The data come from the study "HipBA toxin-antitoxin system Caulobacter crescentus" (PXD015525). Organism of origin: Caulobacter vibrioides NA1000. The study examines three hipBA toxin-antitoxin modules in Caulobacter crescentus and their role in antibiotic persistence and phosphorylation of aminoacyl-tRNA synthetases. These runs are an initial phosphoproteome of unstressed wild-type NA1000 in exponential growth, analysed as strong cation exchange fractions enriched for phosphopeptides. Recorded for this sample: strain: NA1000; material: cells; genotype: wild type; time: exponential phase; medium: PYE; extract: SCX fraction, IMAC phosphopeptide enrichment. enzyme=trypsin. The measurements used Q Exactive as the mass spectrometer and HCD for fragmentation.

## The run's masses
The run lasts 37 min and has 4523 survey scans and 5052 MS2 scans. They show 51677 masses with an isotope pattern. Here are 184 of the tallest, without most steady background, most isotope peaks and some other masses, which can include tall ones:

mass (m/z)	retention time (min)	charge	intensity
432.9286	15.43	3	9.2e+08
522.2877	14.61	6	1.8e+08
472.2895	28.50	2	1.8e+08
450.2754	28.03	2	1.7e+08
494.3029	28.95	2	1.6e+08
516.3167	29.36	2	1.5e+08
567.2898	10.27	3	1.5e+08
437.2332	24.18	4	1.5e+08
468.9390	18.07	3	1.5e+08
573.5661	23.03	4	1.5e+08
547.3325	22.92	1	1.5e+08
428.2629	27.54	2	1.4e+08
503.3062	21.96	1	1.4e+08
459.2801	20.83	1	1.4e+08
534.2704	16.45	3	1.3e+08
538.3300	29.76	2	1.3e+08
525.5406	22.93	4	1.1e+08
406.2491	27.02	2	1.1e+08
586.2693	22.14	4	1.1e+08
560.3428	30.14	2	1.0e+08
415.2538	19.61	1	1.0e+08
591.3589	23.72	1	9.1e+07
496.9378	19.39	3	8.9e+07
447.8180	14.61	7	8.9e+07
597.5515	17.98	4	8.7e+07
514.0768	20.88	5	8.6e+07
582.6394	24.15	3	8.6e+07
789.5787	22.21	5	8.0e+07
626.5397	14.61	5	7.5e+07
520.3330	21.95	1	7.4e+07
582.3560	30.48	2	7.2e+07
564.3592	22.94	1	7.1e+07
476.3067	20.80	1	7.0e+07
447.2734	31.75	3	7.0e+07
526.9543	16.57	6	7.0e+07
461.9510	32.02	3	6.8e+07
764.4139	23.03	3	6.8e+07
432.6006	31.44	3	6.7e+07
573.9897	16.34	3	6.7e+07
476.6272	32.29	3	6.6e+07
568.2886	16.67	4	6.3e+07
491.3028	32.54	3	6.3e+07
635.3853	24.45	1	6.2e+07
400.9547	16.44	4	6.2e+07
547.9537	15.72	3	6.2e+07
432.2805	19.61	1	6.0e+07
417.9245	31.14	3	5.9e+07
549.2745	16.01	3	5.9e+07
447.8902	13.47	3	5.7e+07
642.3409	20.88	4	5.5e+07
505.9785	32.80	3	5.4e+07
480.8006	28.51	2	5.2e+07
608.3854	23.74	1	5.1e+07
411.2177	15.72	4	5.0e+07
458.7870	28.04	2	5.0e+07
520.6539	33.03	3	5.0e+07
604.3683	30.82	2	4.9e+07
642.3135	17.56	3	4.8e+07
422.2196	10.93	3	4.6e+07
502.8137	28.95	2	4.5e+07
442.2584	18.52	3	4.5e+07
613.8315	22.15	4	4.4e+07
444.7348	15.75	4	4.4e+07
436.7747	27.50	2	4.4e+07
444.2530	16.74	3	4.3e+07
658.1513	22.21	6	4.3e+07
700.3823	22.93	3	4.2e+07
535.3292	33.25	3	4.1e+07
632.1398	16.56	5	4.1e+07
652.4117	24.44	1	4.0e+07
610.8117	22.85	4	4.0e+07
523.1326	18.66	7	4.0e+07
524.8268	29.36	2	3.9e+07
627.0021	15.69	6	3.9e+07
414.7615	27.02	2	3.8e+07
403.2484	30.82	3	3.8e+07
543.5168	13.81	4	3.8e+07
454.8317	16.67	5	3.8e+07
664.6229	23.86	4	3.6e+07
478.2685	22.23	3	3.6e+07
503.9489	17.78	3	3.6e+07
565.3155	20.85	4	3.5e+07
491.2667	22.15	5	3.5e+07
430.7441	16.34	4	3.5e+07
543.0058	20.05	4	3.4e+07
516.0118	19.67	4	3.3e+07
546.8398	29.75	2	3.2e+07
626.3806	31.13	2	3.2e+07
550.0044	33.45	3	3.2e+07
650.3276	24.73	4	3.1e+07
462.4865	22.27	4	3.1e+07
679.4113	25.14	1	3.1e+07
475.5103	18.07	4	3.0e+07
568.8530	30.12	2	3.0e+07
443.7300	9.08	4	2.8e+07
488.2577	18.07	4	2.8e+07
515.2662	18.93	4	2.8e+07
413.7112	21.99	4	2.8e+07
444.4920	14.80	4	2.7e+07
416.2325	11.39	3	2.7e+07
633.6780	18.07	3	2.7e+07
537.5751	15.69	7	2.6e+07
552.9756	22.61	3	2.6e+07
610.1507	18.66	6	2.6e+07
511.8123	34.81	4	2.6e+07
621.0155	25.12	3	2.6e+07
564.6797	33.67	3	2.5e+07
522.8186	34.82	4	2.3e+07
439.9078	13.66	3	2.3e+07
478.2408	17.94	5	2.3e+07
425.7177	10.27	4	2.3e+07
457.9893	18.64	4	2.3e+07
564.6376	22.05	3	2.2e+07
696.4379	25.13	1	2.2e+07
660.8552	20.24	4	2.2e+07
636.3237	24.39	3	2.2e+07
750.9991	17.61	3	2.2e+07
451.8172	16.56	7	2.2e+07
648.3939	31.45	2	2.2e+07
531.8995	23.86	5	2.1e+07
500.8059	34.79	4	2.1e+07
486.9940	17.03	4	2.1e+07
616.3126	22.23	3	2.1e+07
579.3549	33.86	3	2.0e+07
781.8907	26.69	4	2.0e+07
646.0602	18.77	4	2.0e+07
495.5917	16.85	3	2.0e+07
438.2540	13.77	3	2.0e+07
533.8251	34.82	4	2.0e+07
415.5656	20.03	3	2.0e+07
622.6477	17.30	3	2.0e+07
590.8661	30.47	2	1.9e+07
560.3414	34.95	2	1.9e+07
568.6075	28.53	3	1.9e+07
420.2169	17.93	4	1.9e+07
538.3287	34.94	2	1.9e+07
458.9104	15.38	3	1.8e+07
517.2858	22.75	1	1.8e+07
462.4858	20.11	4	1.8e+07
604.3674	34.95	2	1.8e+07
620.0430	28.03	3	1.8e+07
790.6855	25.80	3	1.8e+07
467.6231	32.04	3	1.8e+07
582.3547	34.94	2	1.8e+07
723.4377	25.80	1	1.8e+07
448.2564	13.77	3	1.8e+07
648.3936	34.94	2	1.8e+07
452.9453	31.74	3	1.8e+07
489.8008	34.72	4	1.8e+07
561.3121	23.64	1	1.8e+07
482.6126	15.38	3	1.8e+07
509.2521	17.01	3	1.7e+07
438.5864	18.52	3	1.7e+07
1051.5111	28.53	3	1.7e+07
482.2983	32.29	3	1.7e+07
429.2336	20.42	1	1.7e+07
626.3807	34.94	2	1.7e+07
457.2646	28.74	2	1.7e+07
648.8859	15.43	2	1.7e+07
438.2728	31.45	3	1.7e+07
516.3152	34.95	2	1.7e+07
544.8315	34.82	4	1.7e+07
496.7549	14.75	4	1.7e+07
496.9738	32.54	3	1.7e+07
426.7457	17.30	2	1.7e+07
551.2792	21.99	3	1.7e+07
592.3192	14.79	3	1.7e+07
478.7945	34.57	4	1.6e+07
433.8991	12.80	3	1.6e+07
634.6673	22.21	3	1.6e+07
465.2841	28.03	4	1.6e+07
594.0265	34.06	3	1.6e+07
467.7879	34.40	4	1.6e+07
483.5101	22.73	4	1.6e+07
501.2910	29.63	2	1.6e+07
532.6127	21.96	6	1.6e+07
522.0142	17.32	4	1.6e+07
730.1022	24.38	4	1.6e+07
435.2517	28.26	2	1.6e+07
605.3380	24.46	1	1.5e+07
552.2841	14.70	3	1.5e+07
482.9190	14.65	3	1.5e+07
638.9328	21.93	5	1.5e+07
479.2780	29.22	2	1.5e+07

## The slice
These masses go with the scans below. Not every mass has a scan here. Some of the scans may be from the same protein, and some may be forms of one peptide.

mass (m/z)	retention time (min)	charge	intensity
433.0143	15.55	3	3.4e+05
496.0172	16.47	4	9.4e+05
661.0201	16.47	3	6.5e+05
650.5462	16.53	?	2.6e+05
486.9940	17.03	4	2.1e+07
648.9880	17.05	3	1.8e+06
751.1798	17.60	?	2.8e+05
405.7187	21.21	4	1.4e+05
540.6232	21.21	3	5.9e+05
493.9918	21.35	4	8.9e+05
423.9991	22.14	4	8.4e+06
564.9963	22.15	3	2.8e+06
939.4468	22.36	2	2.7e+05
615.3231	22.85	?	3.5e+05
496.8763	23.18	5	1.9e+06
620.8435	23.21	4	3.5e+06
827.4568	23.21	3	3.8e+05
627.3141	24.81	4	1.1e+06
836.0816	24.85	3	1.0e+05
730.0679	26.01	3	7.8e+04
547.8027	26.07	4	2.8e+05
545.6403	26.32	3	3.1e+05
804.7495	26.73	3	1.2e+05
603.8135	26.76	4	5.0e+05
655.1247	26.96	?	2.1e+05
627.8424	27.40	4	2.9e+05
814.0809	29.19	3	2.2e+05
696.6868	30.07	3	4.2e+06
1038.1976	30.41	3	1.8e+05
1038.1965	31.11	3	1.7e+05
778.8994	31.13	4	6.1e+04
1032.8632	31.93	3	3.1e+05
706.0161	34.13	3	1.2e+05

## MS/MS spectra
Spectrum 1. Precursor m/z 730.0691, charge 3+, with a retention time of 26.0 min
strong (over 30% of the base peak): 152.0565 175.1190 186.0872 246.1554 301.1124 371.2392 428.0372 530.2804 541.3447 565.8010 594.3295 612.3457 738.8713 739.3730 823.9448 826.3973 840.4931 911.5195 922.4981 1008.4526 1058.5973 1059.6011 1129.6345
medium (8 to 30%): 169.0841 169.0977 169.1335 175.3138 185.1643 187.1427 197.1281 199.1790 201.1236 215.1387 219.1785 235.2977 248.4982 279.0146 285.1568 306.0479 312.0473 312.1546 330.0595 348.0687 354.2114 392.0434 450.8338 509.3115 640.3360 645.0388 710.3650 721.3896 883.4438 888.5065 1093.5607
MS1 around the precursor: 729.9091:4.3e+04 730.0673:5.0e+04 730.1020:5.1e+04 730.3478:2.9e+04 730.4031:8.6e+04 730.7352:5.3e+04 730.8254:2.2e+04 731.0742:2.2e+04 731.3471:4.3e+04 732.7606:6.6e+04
Peptide call: GQDLKPSPVHAFAEGLGLPVR
Match probability: 0.99
Competing matches: none
Ion assignments:
739.3730,b14²⁺
301.1124,b3
530.2804,b10²⁺
1059.6011,y10 isotope
1058.5973,y10
1129.6345,y11
823.9448,y16²⁺
922.4981,b9
186.0872,b2
541.3447,y5
840.4931,y8
175.1190,y1
565.8010,b11²⁺
371.2392,y3
354.2114,y3-NH3
197.1281,PV internal
169.1335,PV-CO internal

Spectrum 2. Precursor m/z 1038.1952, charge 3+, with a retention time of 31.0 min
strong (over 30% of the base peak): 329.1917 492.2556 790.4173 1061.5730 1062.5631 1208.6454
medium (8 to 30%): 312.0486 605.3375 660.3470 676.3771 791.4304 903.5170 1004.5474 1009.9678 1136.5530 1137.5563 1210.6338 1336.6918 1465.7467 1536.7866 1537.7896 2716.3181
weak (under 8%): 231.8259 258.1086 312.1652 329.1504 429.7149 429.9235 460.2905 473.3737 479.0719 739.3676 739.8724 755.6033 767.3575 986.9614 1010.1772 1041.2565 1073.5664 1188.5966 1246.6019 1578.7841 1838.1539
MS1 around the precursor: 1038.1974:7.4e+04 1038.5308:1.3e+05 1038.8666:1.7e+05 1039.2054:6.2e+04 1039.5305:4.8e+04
Peptide call: VGSGGVM[+15.9949]LPNHAPLMVAEQFGTLNALYPGR
Match probability: 0.85
Competing matches: none
Ion assignments:
329.1917,y3
1061.5730,y10
492.2556,y4
1208.6454,y11
790.4173,y7
1465.7467,y13
1336.6918,y12
1137.5563,b12 isotope
1136.5530,b12
676.3771,y6
1536.7866,y14
660.3470,y12-NH3²⁺
605.3375,y5
1004.5474,y9
903.5170,y8
739.8724,b15²⁺ isotope
739.3676,b15²⁺
258.1086,EQ internal
312.1652,y3-NH3

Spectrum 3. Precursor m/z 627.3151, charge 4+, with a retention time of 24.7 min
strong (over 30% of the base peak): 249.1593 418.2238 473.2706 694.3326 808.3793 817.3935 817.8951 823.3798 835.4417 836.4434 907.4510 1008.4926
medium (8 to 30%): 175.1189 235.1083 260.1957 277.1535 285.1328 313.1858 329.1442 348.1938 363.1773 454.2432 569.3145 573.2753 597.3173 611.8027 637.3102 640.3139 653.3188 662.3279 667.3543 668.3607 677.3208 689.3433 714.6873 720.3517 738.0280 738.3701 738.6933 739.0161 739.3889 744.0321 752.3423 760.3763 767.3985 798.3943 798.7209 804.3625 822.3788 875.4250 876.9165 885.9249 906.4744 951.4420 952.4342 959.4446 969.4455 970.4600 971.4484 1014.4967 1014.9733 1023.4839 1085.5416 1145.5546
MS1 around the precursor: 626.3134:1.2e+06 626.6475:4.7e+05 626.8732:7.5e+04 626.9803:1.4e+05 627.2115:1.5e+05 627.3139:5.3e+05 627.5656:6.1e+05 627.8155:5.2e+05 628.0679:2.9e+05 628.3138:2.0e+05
Peptide call: IYALQFHPEVYHTVNGPAMYR
Match probability: 0.99
Competing matches: none
Ion assignments:
808.3793,y7
249.1593,a2
817.8951,y14²⁺ isotope
817.3935,y14²⁺
907.4510,y8
1008.4926,y9
694.3326,y6
744.0321,y19³⁺
277.1535,b2
677.3208,y6-NH3
637.3102,y5
313.1858,ALQ internal
876.9165,y15-H2O²⁺
885.9249,y15²⁺
285.1328,FH internal
798.3943,y20³⁺
1145.5546,y10
959.4446,y16²⁺
720.3517,y18³⁺
1014.9733,y17-NH3²⁺
348.1938,b3
1023.4839,y17²⁺
573.2753,y10²⁺
235.1083,YA internal
1014.4967,y17-H2O²⁺
175.1189,y1

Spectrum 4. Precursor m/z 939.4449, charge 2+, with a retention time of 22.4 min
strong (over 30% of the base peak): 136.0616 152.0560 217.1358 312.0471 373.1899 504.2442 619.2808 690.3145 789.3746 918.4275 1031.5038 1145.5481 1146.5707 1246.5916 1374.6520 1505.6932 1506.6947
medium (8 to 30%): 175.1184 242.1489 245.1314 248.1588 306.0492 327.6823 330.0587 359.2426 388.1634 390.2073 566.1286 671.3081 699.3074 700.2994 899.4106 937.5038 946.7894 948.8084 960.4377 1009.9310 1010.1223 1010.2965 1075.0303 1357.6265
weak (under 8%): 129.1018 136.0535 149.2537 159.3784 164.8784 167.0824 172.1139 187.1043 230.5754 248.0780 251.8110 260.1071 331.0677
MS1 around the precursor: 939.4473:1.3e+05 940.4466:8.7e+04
Peptide call: MIQMQTNLEVADNSGAR
Match probability: 0.99
Competing matches: none
Ion assignments:
373.1899,b3
1246.5916,y12
918.4275,y9
1145.5481,y11
690.3145,y7
217.1358,a2
789.3746,y8
1506.6947,y14 isotope
504.2442,y5
1374.6520,b12
1031.5038,y10
1505.6932,y14
619.2808,y6
245.1314,b2
388.1634,QMQ internal
175.1184,y1
1357.6265,b12-NH3
242.1489,IQ internal
390.2073,y4
260.1071,QM internal

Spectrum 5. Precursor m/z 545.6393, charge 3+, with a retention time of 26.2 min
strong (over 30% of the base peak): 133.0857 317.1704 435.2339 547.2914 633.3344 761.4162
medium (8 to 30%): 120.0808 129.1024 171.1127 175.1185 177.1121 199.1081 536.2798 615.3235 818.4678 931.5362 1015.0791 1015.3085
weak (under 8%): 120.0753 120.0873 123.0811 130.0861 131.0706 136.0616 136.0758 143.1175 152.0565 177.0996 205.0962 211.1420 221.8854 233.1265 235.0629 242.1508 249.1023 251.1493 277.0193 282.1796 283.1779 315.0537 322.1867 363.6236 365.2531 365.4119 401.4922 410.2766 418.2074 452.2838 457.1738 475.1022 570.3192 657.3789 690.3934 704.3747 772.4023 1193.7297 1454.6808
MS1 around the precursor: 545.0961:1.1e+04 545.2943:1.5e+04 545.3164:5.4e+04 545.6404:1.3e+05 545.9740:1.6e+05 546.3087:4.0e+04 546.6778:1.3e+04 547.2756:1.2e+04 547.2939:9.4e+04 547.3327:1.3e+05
Peptide call: GFFKPLAIGAPTPYR
Match probability: 0.98
Competing matches: none
Ion assignments:
633.3344,y5
435.2339,y3
317.1704,y5²⁺
120.0808,imm F
615.3235,y5-H2O
931.5362,b9
175.1185,y1
171.1127,IG internal
536.2798,y4
199.1081,PT internal
418.2074,y3-NH3
282.1796,PLA internal
410.2766,KPLA internal
205.0962,b2
704.3747,y6
136.0758,imm Y
177.0996,a2
690.3934,b6
452.2838,PLAIG internal
211.1420,PL internal
242.1508,AIG internal
143.1175,IG-CO internal

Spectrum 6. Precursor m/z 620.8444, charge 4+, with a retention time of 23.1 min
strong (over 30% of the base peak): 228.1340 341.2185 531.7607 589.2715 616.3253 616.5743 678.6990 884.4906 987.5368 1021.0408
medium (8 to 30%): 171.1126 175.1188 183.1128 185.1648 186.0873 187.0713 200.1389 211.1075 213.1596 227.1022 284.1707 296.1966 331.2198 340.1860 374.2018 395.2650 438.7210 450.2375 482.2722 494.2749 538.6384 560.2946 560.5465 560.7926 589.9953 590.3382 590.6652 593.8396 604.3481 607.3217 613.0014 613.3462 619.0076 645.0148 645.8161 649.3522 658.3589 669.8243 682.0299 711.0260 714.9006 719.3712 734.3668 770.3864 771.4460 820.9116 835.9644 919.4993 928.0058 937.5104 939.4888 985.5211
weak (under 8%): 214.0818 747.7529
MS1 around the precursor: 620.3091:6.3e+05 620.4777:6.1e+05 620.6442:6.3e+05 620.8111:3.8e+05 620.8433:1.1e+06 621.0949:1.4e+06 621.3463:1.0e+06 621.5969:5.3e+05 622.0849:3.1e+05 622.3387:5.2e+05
Peptide call: LNLVADSPELLEAKPEHIQVHK
Match probability: 0.99
Competing matches: none
Ion assignments:
228.1340,b2
884.4906,y15²⁺
987.5368,y8
341.2185,b3
1021.0408,y18²⁺
589.9953,y15³⁺
185.1648,LV-CO internal
714.9006,y12²⁺
771.4460,y13²⁺
200.1389,a2
928.0058,y16²⁺
211.1075,b2-NH3
658.3589,y11²⁺
213.1596,LV internal
835.9644,y14²⁺
227.1022,PE internal
649.3522,y11-H2O²⁺
284.1707,y2
619.0076,y16³⁺
187.0713,AD internal
494.2749,y8²⁺
340.1860,PEL internal
171.1126,VA internal
919.4993,y16-NH3²⁺
593.8396,y10²⁺

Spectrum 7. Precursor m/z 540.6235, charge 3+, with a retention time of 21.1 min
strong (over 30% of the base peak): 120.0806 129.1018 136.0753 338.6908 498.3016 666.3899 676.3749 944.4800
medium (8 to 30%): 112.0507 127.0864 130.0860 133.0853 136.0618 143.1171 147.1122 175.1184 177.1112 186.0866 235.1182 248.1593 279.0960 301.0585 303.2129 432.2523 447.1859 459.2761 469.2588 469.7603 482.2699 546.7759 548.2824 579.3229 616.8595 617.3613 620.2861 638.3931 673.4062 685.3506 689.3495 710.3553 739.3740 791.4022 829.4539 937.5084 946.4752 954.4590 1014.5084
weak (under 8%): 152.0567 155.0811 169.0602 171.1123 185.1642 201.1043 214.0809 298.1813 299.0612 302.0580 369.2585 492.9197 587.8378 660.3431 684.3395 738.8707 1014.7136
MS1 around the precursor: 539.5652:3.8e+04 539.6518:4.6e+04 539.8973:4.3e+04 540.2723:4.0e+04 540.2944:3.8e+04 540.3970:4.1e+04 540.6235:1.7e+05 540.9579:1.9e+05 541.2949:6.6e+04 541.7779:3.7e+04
Peptide call: RLVEPAYDPFERK
Match probability: 0.99
Competing matches: none
Ion assignments:
676.3749,y5
666.3899,b6
136.0753,imm Y
338.6908,y5²⁺
498.3016,b4
129.1018,y1-H2O
120.0806,imm F
944.4800,b8
579.3229,y4
147.1122,y1
791.4022,y6
130.0860,y1-NH3
638.3931,a6
279.0960,YD internal
432.2523,y3
127.0864,b2-NH3²⁺
303.2129,y2
829.4539,b7
954.4590,y7
447.1859,PAYD internal
298.1813,b5²⁺
369.2585,b3

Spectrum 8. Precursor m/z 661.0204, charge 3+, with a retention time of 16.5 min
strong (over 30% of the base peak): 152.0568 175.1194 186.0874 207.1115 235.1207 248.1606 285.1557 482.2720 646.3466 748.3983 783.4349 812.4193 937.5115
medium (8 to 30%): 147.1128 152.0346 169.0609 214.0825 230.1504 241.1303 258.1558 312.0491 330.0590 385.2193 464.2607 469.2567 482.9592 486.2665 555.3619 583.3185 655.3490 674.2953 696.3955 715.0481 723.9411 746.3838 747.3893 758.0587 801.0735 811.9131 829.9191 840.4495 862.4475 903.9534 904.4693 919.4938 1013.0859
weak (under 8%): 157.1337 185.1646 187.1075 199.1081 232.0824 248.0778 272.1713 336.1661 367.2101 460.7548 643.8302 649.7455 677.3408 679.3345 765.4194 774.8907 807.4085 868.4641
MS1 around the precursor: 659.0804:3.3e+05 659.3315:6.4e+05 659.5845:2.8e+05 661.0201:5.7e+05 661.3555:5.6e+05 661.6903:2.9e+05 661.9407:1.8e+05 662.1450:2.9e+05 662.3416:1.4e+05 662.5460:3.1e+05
Peptide call: TRVEPLSPAQREEEIAR
Match probability: 0.99
Competing matches: none
Ion assignments:
482.2720,RVEP internal
748.3983,y13²⁺
235.1207,b4-NH3²⁺
812.4193,b14²⁺ isotope
783.4349,b7
175.1194,y1
811.9131,b14²⁺
862.4475,y15²⁺
486.2665,b4
747.3893,b13²⁺
655.3490,precursor-NH3³⁺
385.2193,RVE internal
583.3185,b5
696.3955,b6
241.1303,b2-NH3
903.9534,b16²⁺
258.1558,b2
367.2101,RVE-H2O internal
868.4641,b15²⁺
765.4194,b7-H2O

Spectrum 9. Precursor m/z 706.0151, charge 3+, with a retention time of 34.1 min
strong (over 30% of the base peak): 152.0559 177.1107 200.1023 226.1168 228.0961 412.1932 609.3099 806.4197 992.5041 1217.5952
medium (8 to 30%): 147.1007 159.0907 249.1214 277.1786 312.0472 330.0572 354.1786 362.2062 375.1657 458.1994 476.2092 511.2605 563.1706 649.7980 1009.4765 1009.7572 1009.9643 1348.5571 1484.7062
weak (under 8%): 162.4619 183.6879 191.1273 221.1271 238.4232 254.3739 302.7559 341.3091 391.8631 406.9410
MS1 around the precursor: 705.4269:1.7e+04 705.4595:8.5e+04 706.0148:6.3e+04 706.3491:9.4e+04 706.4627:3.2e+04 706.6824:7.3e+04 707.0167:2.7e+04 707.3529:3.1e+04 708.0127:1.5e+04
Peptide call: [+27.9949]-AGAFTFLYPQWVPGGHSPR
Match probability: 0.40
Competing matches: none
Ion assignments:
228.0961,b3
1217.5952,y11
609.3099,y11²⁺
806.4197,y8
200.1023,a3
992.5041,y9
226.1168,PQ internal
412.1932,PQW internal
375.1657,b4
249.1214,FT internal
458.1994,b5-H2O
476.2092,b5
511.2605,PQWV internal
362.2062,TFL internal
354.1786,y7²⁺
159.0907,imm W
221.1271,FT-CO internal

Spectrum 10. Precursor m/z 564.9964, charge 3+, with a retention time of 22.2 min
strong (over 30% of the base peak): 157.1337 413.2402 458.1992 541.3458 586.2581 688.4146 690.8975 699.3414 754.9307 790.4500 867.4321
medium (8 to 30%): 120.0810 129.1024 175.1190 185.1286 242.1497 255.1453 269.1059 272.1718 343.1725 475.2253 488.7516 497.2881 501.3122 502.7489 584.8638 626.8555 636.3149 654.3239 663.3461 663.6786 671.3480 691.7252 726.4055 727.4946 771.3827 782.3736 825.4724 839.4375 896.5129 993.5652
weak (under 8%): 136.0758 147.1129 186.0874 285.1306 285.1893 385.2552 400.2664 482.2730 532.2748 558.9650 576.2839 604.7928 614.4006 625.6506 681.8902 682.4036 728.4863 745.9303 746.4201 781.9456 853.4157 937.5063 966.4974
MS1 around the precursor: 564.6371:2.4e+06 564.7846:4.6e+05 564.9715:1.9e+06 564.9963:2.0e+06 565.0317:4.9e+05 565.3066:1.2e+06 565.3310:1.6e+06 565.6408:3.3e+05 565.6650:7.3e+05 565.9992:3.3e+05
Peptide call: IAGAPDRLGDILTPRK
Match probability: 0.99
Competing matches: none
Ion assignments:
754.9307,y14²⁺
790.4500,y15²⁺
690.8975,y12²⁺
157.1337,a2
413.2402,y7-NH3²⁺
185.1286,b2
242.1497,b3
129.1024,y1-H2O
825.4724,y7-NH3
654.3239,PDRLGD internal
584.8638,y10²⁺
501.3122,y4
614.4006,y5
746.4201,y14-NH3²⁺
147.1129,y1
482.2730,PDRL internal
681.8902,y12-H2O²⁺
400.2664,y3
966.4974,b10
745.9303,y14-H2O²⁺
781.9456,y15-NH3²⁺
Looks chimeric with: RADDQLPAHFGVLPR, charge 3, m/z 564.64; its peaks: y1 175.1190, y2 272.1718, b3 343.1725, y3 385.2552, b4 458.1992, y5 541.3458, b5 586.2581, y6 688.4146, b6 699.3414, b8 867.4321, y8 896.5129, y9 993.5652

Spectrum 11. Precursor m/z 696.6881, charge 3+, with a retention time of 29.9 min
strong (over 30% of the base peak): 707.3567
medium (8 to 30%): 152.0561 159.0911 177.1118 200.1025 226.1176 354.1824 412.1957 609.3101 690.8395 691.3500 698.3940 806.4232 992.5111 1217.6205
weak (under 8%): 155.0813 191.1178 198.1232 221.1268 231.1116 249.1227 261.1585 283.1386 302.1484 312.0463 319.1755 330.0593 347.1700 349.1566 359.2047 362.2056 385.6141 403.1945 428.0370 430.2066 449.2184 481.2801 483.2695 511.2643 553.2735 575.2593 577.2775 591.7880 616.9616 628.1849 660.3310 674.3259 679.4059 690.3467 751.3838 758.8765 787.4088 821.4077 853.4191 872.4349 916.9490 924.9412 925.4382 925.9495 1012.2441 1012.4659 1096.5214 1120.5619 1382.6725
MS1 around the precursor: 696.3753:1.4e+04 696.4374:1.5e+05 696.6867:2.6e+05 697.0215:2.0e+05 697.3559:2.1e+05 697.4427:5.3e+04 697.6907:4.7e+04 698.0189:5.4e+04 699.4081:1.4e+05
Peptide call: AGAFTFLYPQWVPGGHSPR
Match probability: 0.99
Competing matches: none
Ion assignments:
707.3567,y7
609.3101,y11²⁺
354.1824,y7²⁺
1217.6205,y11
226.1176,PQ internal
159.0911,imm W
992.5111,y9
806.4232,y8
412.1957,PQW internal
200.1025,b3
690.8395,y12²⁺
249.1227,FT internal
319.1755,a4
362.2056,TFL internal
511.2643,PQWV internal
853.4191,b8-H2O
430.2066,b5-H2O
155.0813,PG internal
261.1585,FL internal
575.2593,YPQW internal
1120.5619,y10
347.1700,b4
577.2775,b6-H2O
231.1116,FT-H2O internal
359.2047,y3
221.1268,FT-CO internal
198.1232,PQ-CO internal

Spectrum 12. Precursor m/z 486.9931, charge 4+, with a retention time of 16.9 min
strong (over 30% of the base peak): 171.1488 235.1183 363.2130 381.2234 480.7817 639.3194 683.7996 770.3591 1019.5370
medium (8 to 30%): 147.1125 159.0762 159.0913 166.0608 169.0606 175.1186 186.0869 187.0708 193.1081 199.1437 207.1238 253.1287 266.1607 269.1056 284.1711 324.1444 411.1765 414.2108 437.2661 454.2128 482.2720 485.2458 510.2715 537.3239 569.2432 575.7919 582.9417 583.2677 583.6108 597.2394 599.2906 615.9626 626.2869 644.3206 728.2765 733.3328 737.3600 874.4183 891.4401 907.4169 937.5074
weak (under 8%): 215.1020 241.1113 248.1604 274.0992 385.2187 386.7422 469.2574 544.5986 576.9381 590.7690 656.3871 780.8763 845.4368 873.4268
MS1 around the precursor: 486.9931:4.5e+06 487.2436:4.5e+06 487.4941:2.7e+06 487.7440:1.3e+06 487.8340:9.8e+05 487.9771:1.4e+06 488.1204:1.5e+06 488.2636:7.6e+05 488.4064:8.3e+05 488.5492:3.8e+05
Peptide call: VVDASWHMPAAQRDPHK
Match probability: 0.99
Competing matches: none
Ion assignments:
381.2234,y3
171.1488,a2
639.3194,PAAQRD internal
363.2130,y3-H2O
1019.5370,y9
159.0913,imm W
199.1437,b2
644.3206,y11²⁺
284.1711,y2
582.9417,y15³⁺
575.7919,y10²⁺
147.1125,y1
510.2715,y9²⁺
411.1765,SWH internal
266.1607,y2-H2O
737.3600,y12²⁺
615.9626,y16³⁺
544.5986,y14³⁺
780.8763,y13²⁺

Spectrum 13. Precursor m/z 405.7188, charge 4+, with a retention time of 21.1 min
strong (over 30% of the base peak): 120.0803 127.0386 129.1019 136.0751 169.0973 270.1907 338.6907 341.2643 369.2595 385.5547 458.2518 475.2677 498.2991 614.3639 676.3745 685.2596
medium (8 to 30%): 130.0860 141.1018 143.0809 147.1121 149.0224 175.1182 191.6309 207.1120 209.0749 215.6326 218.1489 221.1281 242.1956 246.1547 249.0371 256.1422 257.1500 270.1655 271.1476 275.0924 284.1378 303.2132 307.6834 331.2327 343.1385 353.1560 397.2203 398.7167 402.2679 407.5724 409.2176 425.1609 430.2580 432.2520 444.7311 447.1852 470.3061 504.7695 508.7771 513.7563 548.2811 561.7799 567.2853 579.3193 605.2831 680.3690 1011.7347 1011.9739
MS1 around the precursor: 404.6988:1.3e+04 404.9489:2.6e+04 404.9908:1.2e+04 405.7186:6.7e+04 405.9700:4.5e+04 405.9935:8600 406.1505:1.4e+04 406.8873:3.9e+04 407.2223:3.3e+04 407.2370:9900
Same neutral mass as scan 7, at another charge and at about the same time. The peaks in common include scan 7's b3, b4, y1, y2, y3, y4, y5 and y5²⁺.
Peptide call: RLVEPAYDPFERK
Match probability: 0.99
Competing matches: none
Ion assignments:
369.2595,b3
676.3745,y5
120.0803,imm F
498.2991,b4
338.6907,y5²⁺
270.1907,b2
341.2643,a3
129.1019,y1-H2O
136.0751,imm Y
147.1121,y1
447.1852,PAYD internal
470.3061,a4
579.3193,y4
242.1956,a2
130.0860,y1-NH3
432.2520,y3
561.7799,y9²⁺
303.2132,y2

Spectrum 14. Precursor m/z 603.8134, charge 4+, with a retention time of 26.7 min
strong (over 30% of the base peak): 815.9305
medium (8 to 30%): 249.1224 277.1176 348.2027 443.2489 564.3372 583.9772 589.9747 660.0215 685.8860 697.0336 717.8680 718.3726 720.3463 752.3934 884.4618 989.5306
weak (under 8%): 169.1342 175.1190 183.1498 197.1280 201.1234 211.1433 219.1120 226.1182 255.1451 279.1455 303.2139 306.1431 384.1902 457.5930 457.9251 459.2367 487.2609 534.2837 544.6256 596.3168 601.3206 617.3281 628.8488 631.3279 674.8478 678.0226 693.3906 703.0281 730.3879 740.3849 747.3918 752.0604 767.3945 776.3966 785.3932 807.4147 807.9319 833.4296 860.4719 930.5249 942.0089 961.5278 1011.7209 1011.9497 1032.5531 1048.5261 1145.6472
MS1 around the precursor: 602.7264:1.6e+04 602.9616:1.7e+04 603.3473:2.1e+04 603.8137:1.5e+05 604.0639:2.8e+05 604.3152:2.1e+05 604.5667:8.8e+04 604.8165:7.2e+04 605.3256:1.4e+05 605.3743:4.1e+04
Peptide call: SAFEPLHPVSFSLDRLETNPR
Match probability: 0.99
Competing matches: none
Ion assignments:
815.9305,y14²⁺
660.0215,y17³⁺
589.9747,y15³⁺
884.4618,y15²⁺
348.2027,PLH internal
249.1224,FE-CO internal
989.5306,y17²⁺
277.1176,FE internal
752.3934,y19³⁺ isotope
718.3726,y12²⁺ isotope
443.2489,y7²⁺
717.8680,y12²⁺
767.3945,y13²⁺
752.0604,y19³⁺
833.4296,b15-H2O²⁺
487.2609,y4
211.1433,PL internal
175.1190,y1
183.1498,PL-CO internal
306.1431,b3
807.4147,y14-NH3²⁺
703.0281,y18³⁺
201.1234,SL internal
255.1451,y2-NH3
169.1342,PV-CO internal
219.1120,AF internal
197.1280,PV internal

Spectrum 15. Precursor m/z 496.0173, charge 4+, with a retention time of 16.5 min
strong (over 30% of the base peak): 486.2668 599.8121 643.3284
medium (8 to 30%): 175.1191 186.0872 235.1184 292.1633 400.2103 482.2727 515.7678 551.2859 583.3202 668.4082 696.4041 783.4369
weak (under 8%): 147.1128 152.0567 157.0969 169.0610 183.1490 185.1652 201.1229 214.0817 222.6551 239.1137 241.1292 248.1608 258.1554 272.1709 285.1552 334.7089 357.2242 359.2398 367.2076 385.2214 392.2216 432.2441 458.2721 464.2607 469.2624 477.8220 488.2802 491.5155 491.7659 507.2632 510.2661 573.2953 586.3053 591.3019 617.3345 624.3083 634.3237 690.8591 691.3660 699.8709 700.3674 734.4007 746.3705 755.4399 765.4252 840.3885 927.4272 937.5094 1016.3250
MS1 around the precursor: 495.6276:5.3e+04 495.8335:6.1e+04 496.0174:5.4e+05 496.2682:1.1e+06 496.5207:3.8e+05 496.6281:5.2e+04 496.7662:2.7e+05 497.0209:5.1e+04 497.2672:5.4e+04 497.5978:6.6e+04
Same neutral mass as scan 8, in a different charge state and at about the same time. The peaks in common include that scan's b2, b4, b5, b6, b7 and y1.
Peptide call: TRVEPLSPAQREEEIAR
Match probability: 0.99
Competing matches: none
Ion assignments:
599.8121,y10²⁺
643.3284,y11²⁺
486.2668,b4
400.2103,y10³⁺
551.2859,y9²⁺
696.4041,b6
583.3202,b5
292.1633,b5²⁺
482.2727,RVEP internal
668.4082,a6
175.1191,y1
783.4369,b7
515.7678,y8²⁺
491.7659,precursor-H2O⁴⁺ isotope
392.2216,b7²⁺
359.2398,y3
591.3019,y10-NH3²⁺
765.4252,b7-H2O
357.2242,b3
488.2802,y4
491.5155,precursor-H2O⁴⁺
755.4399,a7
458.2721,a4
385.2214,RVE internal
700.3674,y12²⁺ isotope
699.8709,y12²⁺
691.3660,y12-H2O²⁺ isotope
241.1292,b2-NH3
258.1554,b2
201.1229,LS internal
634.3237,y11-H2O²⁺
367.2076,RVE-H2O internal
746.3705,y6
690.8591,y12-H2O²⁺

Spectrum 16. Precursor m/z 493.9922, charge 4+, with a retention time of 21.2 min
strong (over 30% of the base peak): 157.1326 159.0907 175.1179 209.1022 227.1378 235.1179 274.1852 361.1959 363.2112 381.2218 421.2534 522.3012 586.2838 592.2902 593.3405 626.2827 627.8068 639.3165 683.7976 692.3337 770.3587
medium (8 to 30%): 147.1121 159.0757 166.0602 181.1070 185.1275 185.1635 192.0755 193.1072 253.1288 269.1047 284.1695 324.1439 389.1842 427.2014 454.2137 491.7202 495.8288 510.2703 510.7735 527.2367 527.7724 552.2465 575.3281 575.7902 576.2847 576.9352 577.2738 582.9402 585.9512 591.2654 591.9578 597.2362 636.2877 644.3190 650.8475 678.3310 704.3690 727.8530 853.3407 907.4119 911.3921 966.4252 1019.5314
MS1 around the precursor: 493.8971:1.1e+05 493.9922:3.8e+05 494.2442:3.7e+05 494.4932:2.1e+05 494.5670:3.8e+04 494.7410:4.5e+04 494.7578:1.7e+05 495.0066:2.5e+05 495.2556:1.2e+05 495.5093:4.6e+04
Peptide call: [+27.9949]-VVDASWHMPAAQRDPHK
Match probability: 0.35
Competing matches: none
Ion assignments:
381.2218,y3
159.0907,imm W
363.2112,y3-H2O
227.1378,b2
582.9402,y15³⁺
1019.5314,y9
644.3190,y11²⁺
284.1695,y2
147.1121,y1
510.7735,y9²⁺ isotope
510.2703,y9²⁺
575.7902,y10²⁺

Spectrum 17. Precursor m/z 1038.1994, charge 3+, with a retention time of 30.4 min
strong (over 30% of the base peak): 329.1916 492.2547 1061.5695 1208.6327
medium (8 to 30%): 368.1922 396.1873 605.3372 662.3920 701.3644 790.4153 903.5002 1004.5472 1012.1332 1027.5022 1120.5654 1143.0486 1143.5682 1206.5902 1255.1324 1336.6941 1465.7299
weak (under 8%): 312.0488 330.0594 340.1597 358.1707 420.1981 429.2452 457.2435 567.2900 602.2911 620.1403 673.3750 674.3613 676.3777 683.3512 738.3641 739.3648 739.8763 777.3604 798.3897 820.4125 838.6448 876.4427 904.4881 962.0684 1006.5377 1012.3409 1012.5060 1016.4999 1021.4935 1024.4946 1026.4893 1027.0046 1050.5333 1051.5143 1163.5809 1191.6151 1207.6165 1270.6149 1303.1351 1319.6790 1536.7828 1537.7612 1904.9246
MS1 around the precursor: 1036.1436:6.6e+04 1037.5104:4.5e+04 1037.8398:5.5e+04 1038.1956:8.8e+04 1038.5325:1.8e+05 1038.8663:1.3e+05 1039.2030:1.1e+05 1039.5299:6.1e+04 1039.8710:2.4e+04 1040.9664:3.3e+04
The same precursor as scan 2. A modification may sit on another residue here, which would move the fragments between the two sites. The peaks in common include scan 2's y7, y8, y9, y10, y11, y12, y13 and y14.
Peptide call: VGSGGVMLPNHAPLM[+15.9949]VAEQFGTLNALYPGR
Match probability: 0.99
Competing matches: none
Ion assignments:
329.1916,y3
1061.5695,y10
492.2547,y4
1208.6327,y11
790.4153,y7
1465.7299,y13
1004.5472,y9
903.5002,y8
1336.6941,y12
701.3644,b8
605.3372,y5
739.3648,b15²⁺
683.3512,b8-H2O
676.3777,y6
358.1707,b5
1319.6790,y12-NH3
1904.9246,b19
1536.7828,y14
420.1981,PNHA internal
457.2435,b6
1191.6151,y11-NH3
429.2452,a6
340.1597,b5-H2O

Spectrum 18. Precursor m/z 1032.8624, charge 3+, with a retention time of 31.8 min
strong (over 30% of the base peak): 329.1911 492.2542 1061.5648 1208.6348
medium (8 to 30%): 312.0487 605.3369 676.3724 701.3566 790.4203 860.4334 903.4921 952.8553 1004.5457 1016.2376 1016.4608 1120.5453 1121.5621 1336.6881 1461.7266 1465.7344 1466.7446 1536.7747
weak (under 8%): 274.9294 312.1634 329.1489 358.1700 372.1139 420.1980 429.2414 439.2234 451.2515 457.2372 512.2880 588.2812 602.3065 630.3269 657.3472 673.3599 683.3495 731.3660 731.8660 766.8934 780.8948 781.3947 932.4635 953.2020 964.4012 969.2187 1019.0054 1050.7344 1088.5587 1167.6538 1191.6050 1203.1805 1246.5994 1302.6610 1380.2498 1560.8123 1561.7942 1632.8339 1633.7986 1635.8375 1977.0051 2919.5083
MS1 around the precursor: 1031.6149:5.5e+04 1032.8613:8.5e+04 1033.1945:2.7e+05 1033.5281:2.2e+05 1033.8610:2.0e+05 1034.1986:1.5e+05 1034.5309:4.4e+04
Compared with scan 2, this peptide measures about 16.00 Da lighter. Recurring here: that scan's y6, y7, y9, y10, y11, y12, y13 and y14. Moved by the same mass, divided by the ion's charge: scan 2's b12 to 1120.5453, b15²⁺ to 731.3660.
Peptide call: VGSGGVMLPNHAPLMVAEQFGTLNALYPGR
Match probability: 0.99
Competing matches: none
Ion assignments:
329.1911,y3
1061.5648,y10
492.2542,y4
1208.6348,y11
790.4203,y7
903.4921,y8
1336.6881,y12
1004.5457,y9
676.3724,y6
1120.5453,b12
1536.7747,y14
1461.7266,b15
701.3566,b8
1466.7446,y13 isotope
605.3369,y5
1465.7344,y13
1191.6050,y11-NH3
1977.0051,y18
731.8660,b15²⁺ isotope
420.1980,PNHA internal
312.1634,y3-NH3
731.3660,b15²⁺
1635.8375,y15
588.2812,b7
683.3495,b8-H2O
781.3947,b16²⁺ isotope
439.2234,b6-H2O
780.8948,b16²⁺
512.2880,PLMVA internal
457.2372,b6
429.2414,a6
358.1700,b5

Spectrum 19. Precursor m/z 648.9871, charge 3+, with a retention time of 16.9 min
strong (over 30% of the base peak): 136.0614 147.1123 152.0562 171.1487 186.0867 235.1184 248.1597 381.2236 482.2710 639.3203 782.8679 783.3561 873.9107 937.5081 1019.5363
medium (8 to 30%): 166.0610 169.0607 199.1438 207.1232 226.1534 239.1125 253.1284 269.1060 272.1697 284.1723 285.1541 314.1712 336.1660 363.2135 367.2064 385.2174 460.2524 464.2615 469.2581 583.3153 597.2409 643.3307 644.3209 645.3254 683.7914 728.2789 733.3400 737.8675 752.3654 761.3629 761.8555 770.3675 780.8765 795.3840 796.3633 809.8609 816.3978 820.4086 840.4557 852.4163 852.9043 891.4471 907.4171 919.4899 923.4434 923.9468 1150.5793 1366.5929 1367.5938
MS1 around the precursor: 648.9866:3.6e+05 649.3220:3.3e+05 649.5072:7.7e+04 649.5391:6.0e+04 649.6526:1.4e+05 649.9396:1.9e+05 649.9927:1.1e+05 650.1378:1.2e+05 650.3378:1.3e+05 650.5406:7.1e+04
Same neutral mass as scan 12, in a different charge state and at about the same time. The peaks in common include scan 12's b2, y1, y2, y3, y9, y11²⁺ and y13²⁺.
Peptide call: VVDASWHMPAAQRDPHK
Match probability: 0.99
Competing matches: none
Ion assignments:
381.2236,y3
171.1487,a2
782.8679,b14²⁺
1019.5363,y9
873.9107,y15²⁺
639.3203,PAAQRD internal
147.1123,y1
199.1438,b2
363.2135,y3-H2O
284.1723,y2
314.1712,b3
1150.5793,y10
795.3840,b7
816.3978,y14²⁺
923.9468,y16²⁺ isotope
780.8765,y13²⁺
644.3209,y11²⁺
923.4434,y16²⁺

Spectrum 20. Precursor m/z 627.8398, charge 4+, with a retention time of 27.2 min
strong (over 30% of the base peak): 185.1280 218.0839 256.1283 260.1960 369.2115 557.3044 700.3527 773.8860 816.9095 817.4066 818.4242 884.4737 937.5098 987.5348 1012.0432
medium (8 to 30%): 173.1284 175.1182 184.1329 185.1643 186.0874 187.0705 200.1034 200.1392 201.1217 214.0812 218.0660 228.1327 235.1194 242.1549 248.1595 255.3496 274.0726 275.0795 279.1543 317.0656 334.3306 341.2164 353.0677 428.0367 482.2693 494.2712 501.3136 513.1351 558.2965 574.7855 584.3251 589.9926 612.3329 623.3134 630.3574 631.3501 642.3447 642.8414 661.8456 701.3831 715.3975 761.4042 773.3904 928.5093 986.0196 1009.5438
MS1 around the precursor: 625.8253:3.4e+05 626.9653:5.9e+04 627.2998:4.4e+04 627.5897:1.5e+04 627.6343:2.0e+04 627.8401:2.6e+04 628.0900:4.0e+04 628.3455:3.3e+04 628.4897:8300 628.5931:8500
Peptide call: unknown

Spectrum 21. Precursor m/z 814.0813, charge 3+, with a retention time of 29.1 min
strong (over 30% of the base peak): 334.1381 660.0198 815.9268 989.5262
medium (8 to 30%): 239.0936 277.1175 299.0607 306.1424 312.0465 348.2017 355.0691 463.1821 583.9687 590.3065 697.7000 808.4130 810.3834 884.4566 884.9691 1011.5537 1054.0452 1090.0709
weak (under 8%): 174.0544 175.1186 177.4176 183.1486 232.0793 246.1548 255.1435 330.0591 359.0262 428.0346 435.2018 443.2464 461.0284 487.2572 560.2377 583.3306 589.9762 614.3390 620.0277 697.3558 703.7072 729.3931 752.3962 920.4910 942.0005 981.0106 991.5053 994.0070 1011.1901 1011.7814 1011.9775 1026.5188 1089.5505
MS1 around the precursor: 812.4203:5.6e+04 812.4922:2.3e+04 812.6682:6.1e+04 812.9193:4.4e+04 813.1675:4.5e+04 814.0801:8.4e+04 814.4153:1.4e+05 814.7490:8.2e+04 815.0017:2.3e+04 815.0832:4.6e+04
Peptide call: [+27.9949]-SAFEPLHPVSFSLDRLETNPR
Match probability: 0.40
Competing matches: none
Ion assignments:
815.9268,y14²⁺
989.5262,y17²⁺
334.1381,b3
884.4566,y15²⁺
1054.0452,y18²⁺
277.1175,FE internal
463.1821,b4
810.3834,b7
306.1424,a3
348.2017,PLH internal
443.2464,y7²⁺
981.0106,y17-NH3²⁺
560.2377,b5
487.2572,y4
729.3931,y6
255.1435,y2-NH3
175.1186,y1

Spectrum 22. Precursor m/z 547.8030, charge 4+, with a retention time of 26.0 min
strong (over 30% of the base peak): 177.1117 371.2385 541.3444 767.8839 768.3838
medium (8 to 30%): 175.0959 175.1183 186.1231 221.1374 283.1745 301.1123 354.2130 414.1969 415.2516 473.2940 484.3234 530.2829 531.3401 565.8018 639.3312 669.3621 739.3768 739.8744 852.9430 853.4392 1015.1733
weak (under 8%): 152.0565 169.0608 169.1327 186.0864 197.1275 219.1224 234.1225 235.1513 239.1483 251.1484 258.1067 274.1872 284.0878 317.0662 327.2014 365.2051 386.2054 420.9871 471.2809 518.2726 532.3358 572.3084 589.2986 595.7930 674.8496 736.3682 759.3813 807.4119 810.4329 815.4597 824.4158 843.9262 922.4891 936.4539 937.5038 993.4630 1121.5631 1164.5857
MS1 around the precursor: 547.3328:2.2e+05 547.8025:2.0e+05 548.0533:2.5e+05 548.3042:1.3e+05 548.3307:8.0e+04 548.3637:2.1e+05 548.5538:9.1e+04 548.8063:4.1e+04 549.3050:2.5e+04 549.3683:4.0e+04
The same neutral mass as scan 1, in a different charge state and at about the same time. Shared peaks include scan 1's b3, b9, b10²⁺, b11²⁺, b14²⁺, y1, y3 and y5.
Peptide call: GQDLKPSPVHAFAEGLGLPVR
Match probability: 0.99
Competing matches: none
Ion assignments:
371.2385,y3
541.3444,y5
768.3838,b15²⁺ isotope
767.8839,b15²⁺
186.1231,y3²⁺
301.1123,b3
565.8018,b11²⁺
175.1183,y1
853.4392,b17²⁺ isotope
639.3312,b12²⁺
530.2829,b10²⁺
354.2130,y3-NH3
414.1969,b4
484.3234,y4
852.9430,b17²⁺
739.8744,b14²⁺ isotope
739.3768,b14²⁺
674.8496,b13²⁺
274.1872,y2
284.0878,b3-NH3
169.1327,PV-CO internal
386.2054,a4
186.0864,b2
759.3813,b15-NH3²⁺
922.4891,b9
843.9262,b17-H2O²⁺
197.1275,PV internal
824.4158,b16²⁺
169.0608,b2-NH3
518.2726,PSPVH internal
258.1067,AEG internal

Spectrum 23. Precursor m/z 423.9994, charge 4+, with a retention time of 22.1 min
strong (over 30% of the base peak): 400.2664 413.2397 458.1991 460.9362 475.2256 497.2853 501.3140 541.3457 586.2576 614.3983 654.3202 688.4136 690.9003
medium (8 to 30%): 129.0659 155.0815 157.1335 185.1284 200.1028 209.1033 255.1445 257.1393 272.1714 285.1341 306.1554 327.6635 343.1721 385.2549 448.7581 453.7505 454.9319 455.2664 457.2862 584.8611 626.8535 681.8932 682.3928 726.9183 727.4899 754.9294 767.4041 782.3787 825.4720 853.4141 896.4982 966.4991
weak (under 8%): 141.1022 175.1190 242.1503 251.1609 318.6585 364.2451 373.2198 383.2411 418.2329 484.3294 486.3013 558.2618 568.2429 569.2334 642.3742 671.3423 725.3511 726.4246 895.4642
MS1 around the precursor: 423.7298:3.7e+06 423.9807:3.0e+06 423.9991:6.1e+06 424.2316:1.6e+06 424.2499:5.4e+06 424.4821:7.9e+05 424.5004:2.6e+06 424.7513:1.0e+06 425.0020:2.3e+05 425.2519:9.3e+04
Same neutral mass as scan 10, in a different charge state and at about the same time. Shared peaks include scan 10's b3, b10, y3, y4, y5, y10²⁺, y12²⁺ and y14²⁺.
Peptide call: IAGAPDRLGDILTPRK
Match probability: 0.99
Competing matches: none
Ion assignments:
690.9003,y12²⁺
501.3140,y4
400.2664,y3
654.3202,PDRLGD internal
460.9362,y12³⁺
614.3983,y5
157.1335,a2
754.9294,y14²⁺
185.1284,b2
966.4991,b10
682.3928,y12-NH3²⁺
681.8932,y12-H2O²⁺
584.8611,y10²⁺
200.1028,AGA internal
726.4246,y13²⁺
642.3742,y11²⁺
242.1503,b3
251.1609,y4²⁺
383.2411,y3-NH3
364.2451,y6²⁺
Looks chimeric with: RADDQLPAHFGVLPR, charge 4, m/z 423.73; its peaks: y1 175.1190, y2 272.1714, b3 343.1721, y3 385.2549, b4 458.1991, y5 541.3457, b5 586.2576, y6 688.4136, y7 825.4720

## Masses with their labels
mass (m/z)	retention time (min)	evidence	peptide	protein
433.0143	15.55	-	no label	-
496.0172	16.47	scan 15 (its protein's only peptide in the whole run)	TRVEPLSPAQREEEIAR	DNA repair protein RecN (A0A0H3C835) (rests on one peptide)
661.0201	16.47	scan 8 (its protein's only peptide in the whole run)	TRVEPLSPAQREEEIAR	DNA repair protein RecN (A0A0H3C835) (rests on one peptide)
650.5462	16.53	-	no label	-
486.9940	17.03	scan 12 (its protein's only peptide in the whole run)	VVDASWHMPAAQRDPHK	3-mercaptopyruvate sulfurtransferase (A0A0H3C879) (rests on one peptide)
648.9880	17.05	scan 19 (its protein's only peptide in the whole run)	VVDASWHMPAAQRDPHK	3-mercaptopyruvate sulfurtransferase (A0A0H3C879) (rests on one peptide)
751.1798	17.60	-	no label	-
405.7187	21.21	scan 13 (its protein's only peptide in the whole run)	RLVEPAYDPFERK	Uncharacterized protein (A0A0H3C8F9) (rests on one peptide)
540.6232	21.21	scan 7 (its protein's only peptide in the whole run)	RLVEPAYDPFERK	Uncharacterized protein (A0A0H3C8F9) (rests on one peptide)
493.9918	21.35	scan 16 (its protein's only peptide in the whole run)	[+27.9949]-VVDASWHMPAAQRDPHK (only a guess)	3-mercaptopyruvate sulfurtransferase (A0A0H3C879), if the peptide is right (rests on one peptide)
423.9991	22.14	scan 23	IAGAPDRLGDILTPRK	M61 glycyl aminopeptidase (A0A0H3CCH2)
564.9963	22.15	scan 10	IAGAPDRLGDILTPRK	M61 glycyl aminopeptidase (A0A0H3CCH2)
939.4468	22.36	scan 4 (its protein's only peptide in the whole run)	MIQMQTNLEVADNSGAR	rplN (rests on one peptide)
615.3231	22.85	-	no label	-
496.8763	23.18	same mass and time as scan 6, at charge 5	LNLVADSPELLEAKPEHIQVHK	M61 glycyl aminopeptidase (A0A0H3CCH2)
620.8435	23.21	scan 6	LNLVADSPELLEAKPEHIQVHK	M61 glycyl aminopeptidase (A0A0H3CCH2)
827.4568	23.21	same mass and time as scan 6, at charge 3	LNLVADSPELLEAKPEHIQVHK	M61 glycyl aminopeptidase (A0A0H3CCH2)
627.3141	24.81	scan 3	IYALQFHPEVYHTVNGPAMYR	guaA
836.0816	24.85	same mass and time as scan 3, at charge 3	IYALQFHPEVYHTVNGPAMYR	guaA
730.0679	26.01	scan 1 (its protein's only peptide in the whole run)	GQDLKPSPVHAFAEGLGLPVR	fmt (rests on one peptide)
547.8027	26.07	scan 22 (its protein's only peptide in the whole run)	GQDLKPSPVHAFAEGLGLPVR	fmt (rests on one peptide)
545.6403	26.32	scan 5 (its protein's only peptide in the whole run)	GFFKPLAIGAPTPYR	Citrate lyase beta subunit (A0A0H3CAR4) (rests on one peptide)
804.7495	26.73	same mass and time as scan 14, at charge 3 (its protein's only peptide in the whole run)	SAFEPLHPVSFSLDRLETNPR	fliM (rests on one peptide)
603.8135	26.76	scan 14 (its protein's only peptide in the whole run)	SAFEPLHPVSFSLDRLETNPR	fliM (rests on one peptide)
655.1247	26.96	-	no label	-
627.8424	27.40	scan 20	no label	-
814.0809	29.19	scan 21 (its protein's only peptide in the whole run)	[+27.9949]-SAFEPLHPVSFSLDRLETNPR (only a guess)	fliM, if the peptide is right (rests on one peptide)
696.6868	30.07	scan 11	AGAFTFLYPQWVPGGHSPR	M61 glycyl aminopeptidase (A0A0H3CCH2)
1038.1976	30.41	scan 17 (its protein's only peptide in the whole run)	VGSGGVMLPNHAPLM[+15.9949]VAEQFGTLNALYPGR	Luciferase-like monooxygenase (A0A0H3C8T7) (rests on one peptide)
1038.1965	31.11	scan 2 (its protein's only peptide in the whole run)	VGSGGVM[+15.9949]LPNHAPLMVAEQFGTLNALYPGR	Luciferase-like monooxygenase (A0A0H3C8T7) (rests on one peptide)
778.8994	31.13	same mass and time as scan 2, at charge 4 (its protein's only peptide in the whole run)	VGSGGVM[+15.9949]LPNHAPLMVAEQFGTLNALYPGR	Luciferase-like monooxygenase (A0A0H3C8T7) (rests on one peptide)
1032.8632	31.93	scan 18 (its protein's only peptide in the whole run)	VGSGGVMLPNHAPLMVAEQFGTLNALYPGR	Luciferase-like monooxygenase (A0A0H3C8T7) (rests on one peptide)
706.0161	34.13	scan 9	[+27.9949]-AGAFTFLYPQWVPGGHSPR (only a guess)	M61 glycyl aminopeptidase (A0A0H3CCH2), if the peptide is right

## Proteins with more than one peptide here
- Scans 6, 10, 11 and 23: 3 peptides of M61 glycyl aminopeptidase (CCNA_03146, A0A0H3CCH2). These scans cover residues 82-100, 248-269 and 638-653 of its 653 residues. Scan 9 may belong here too.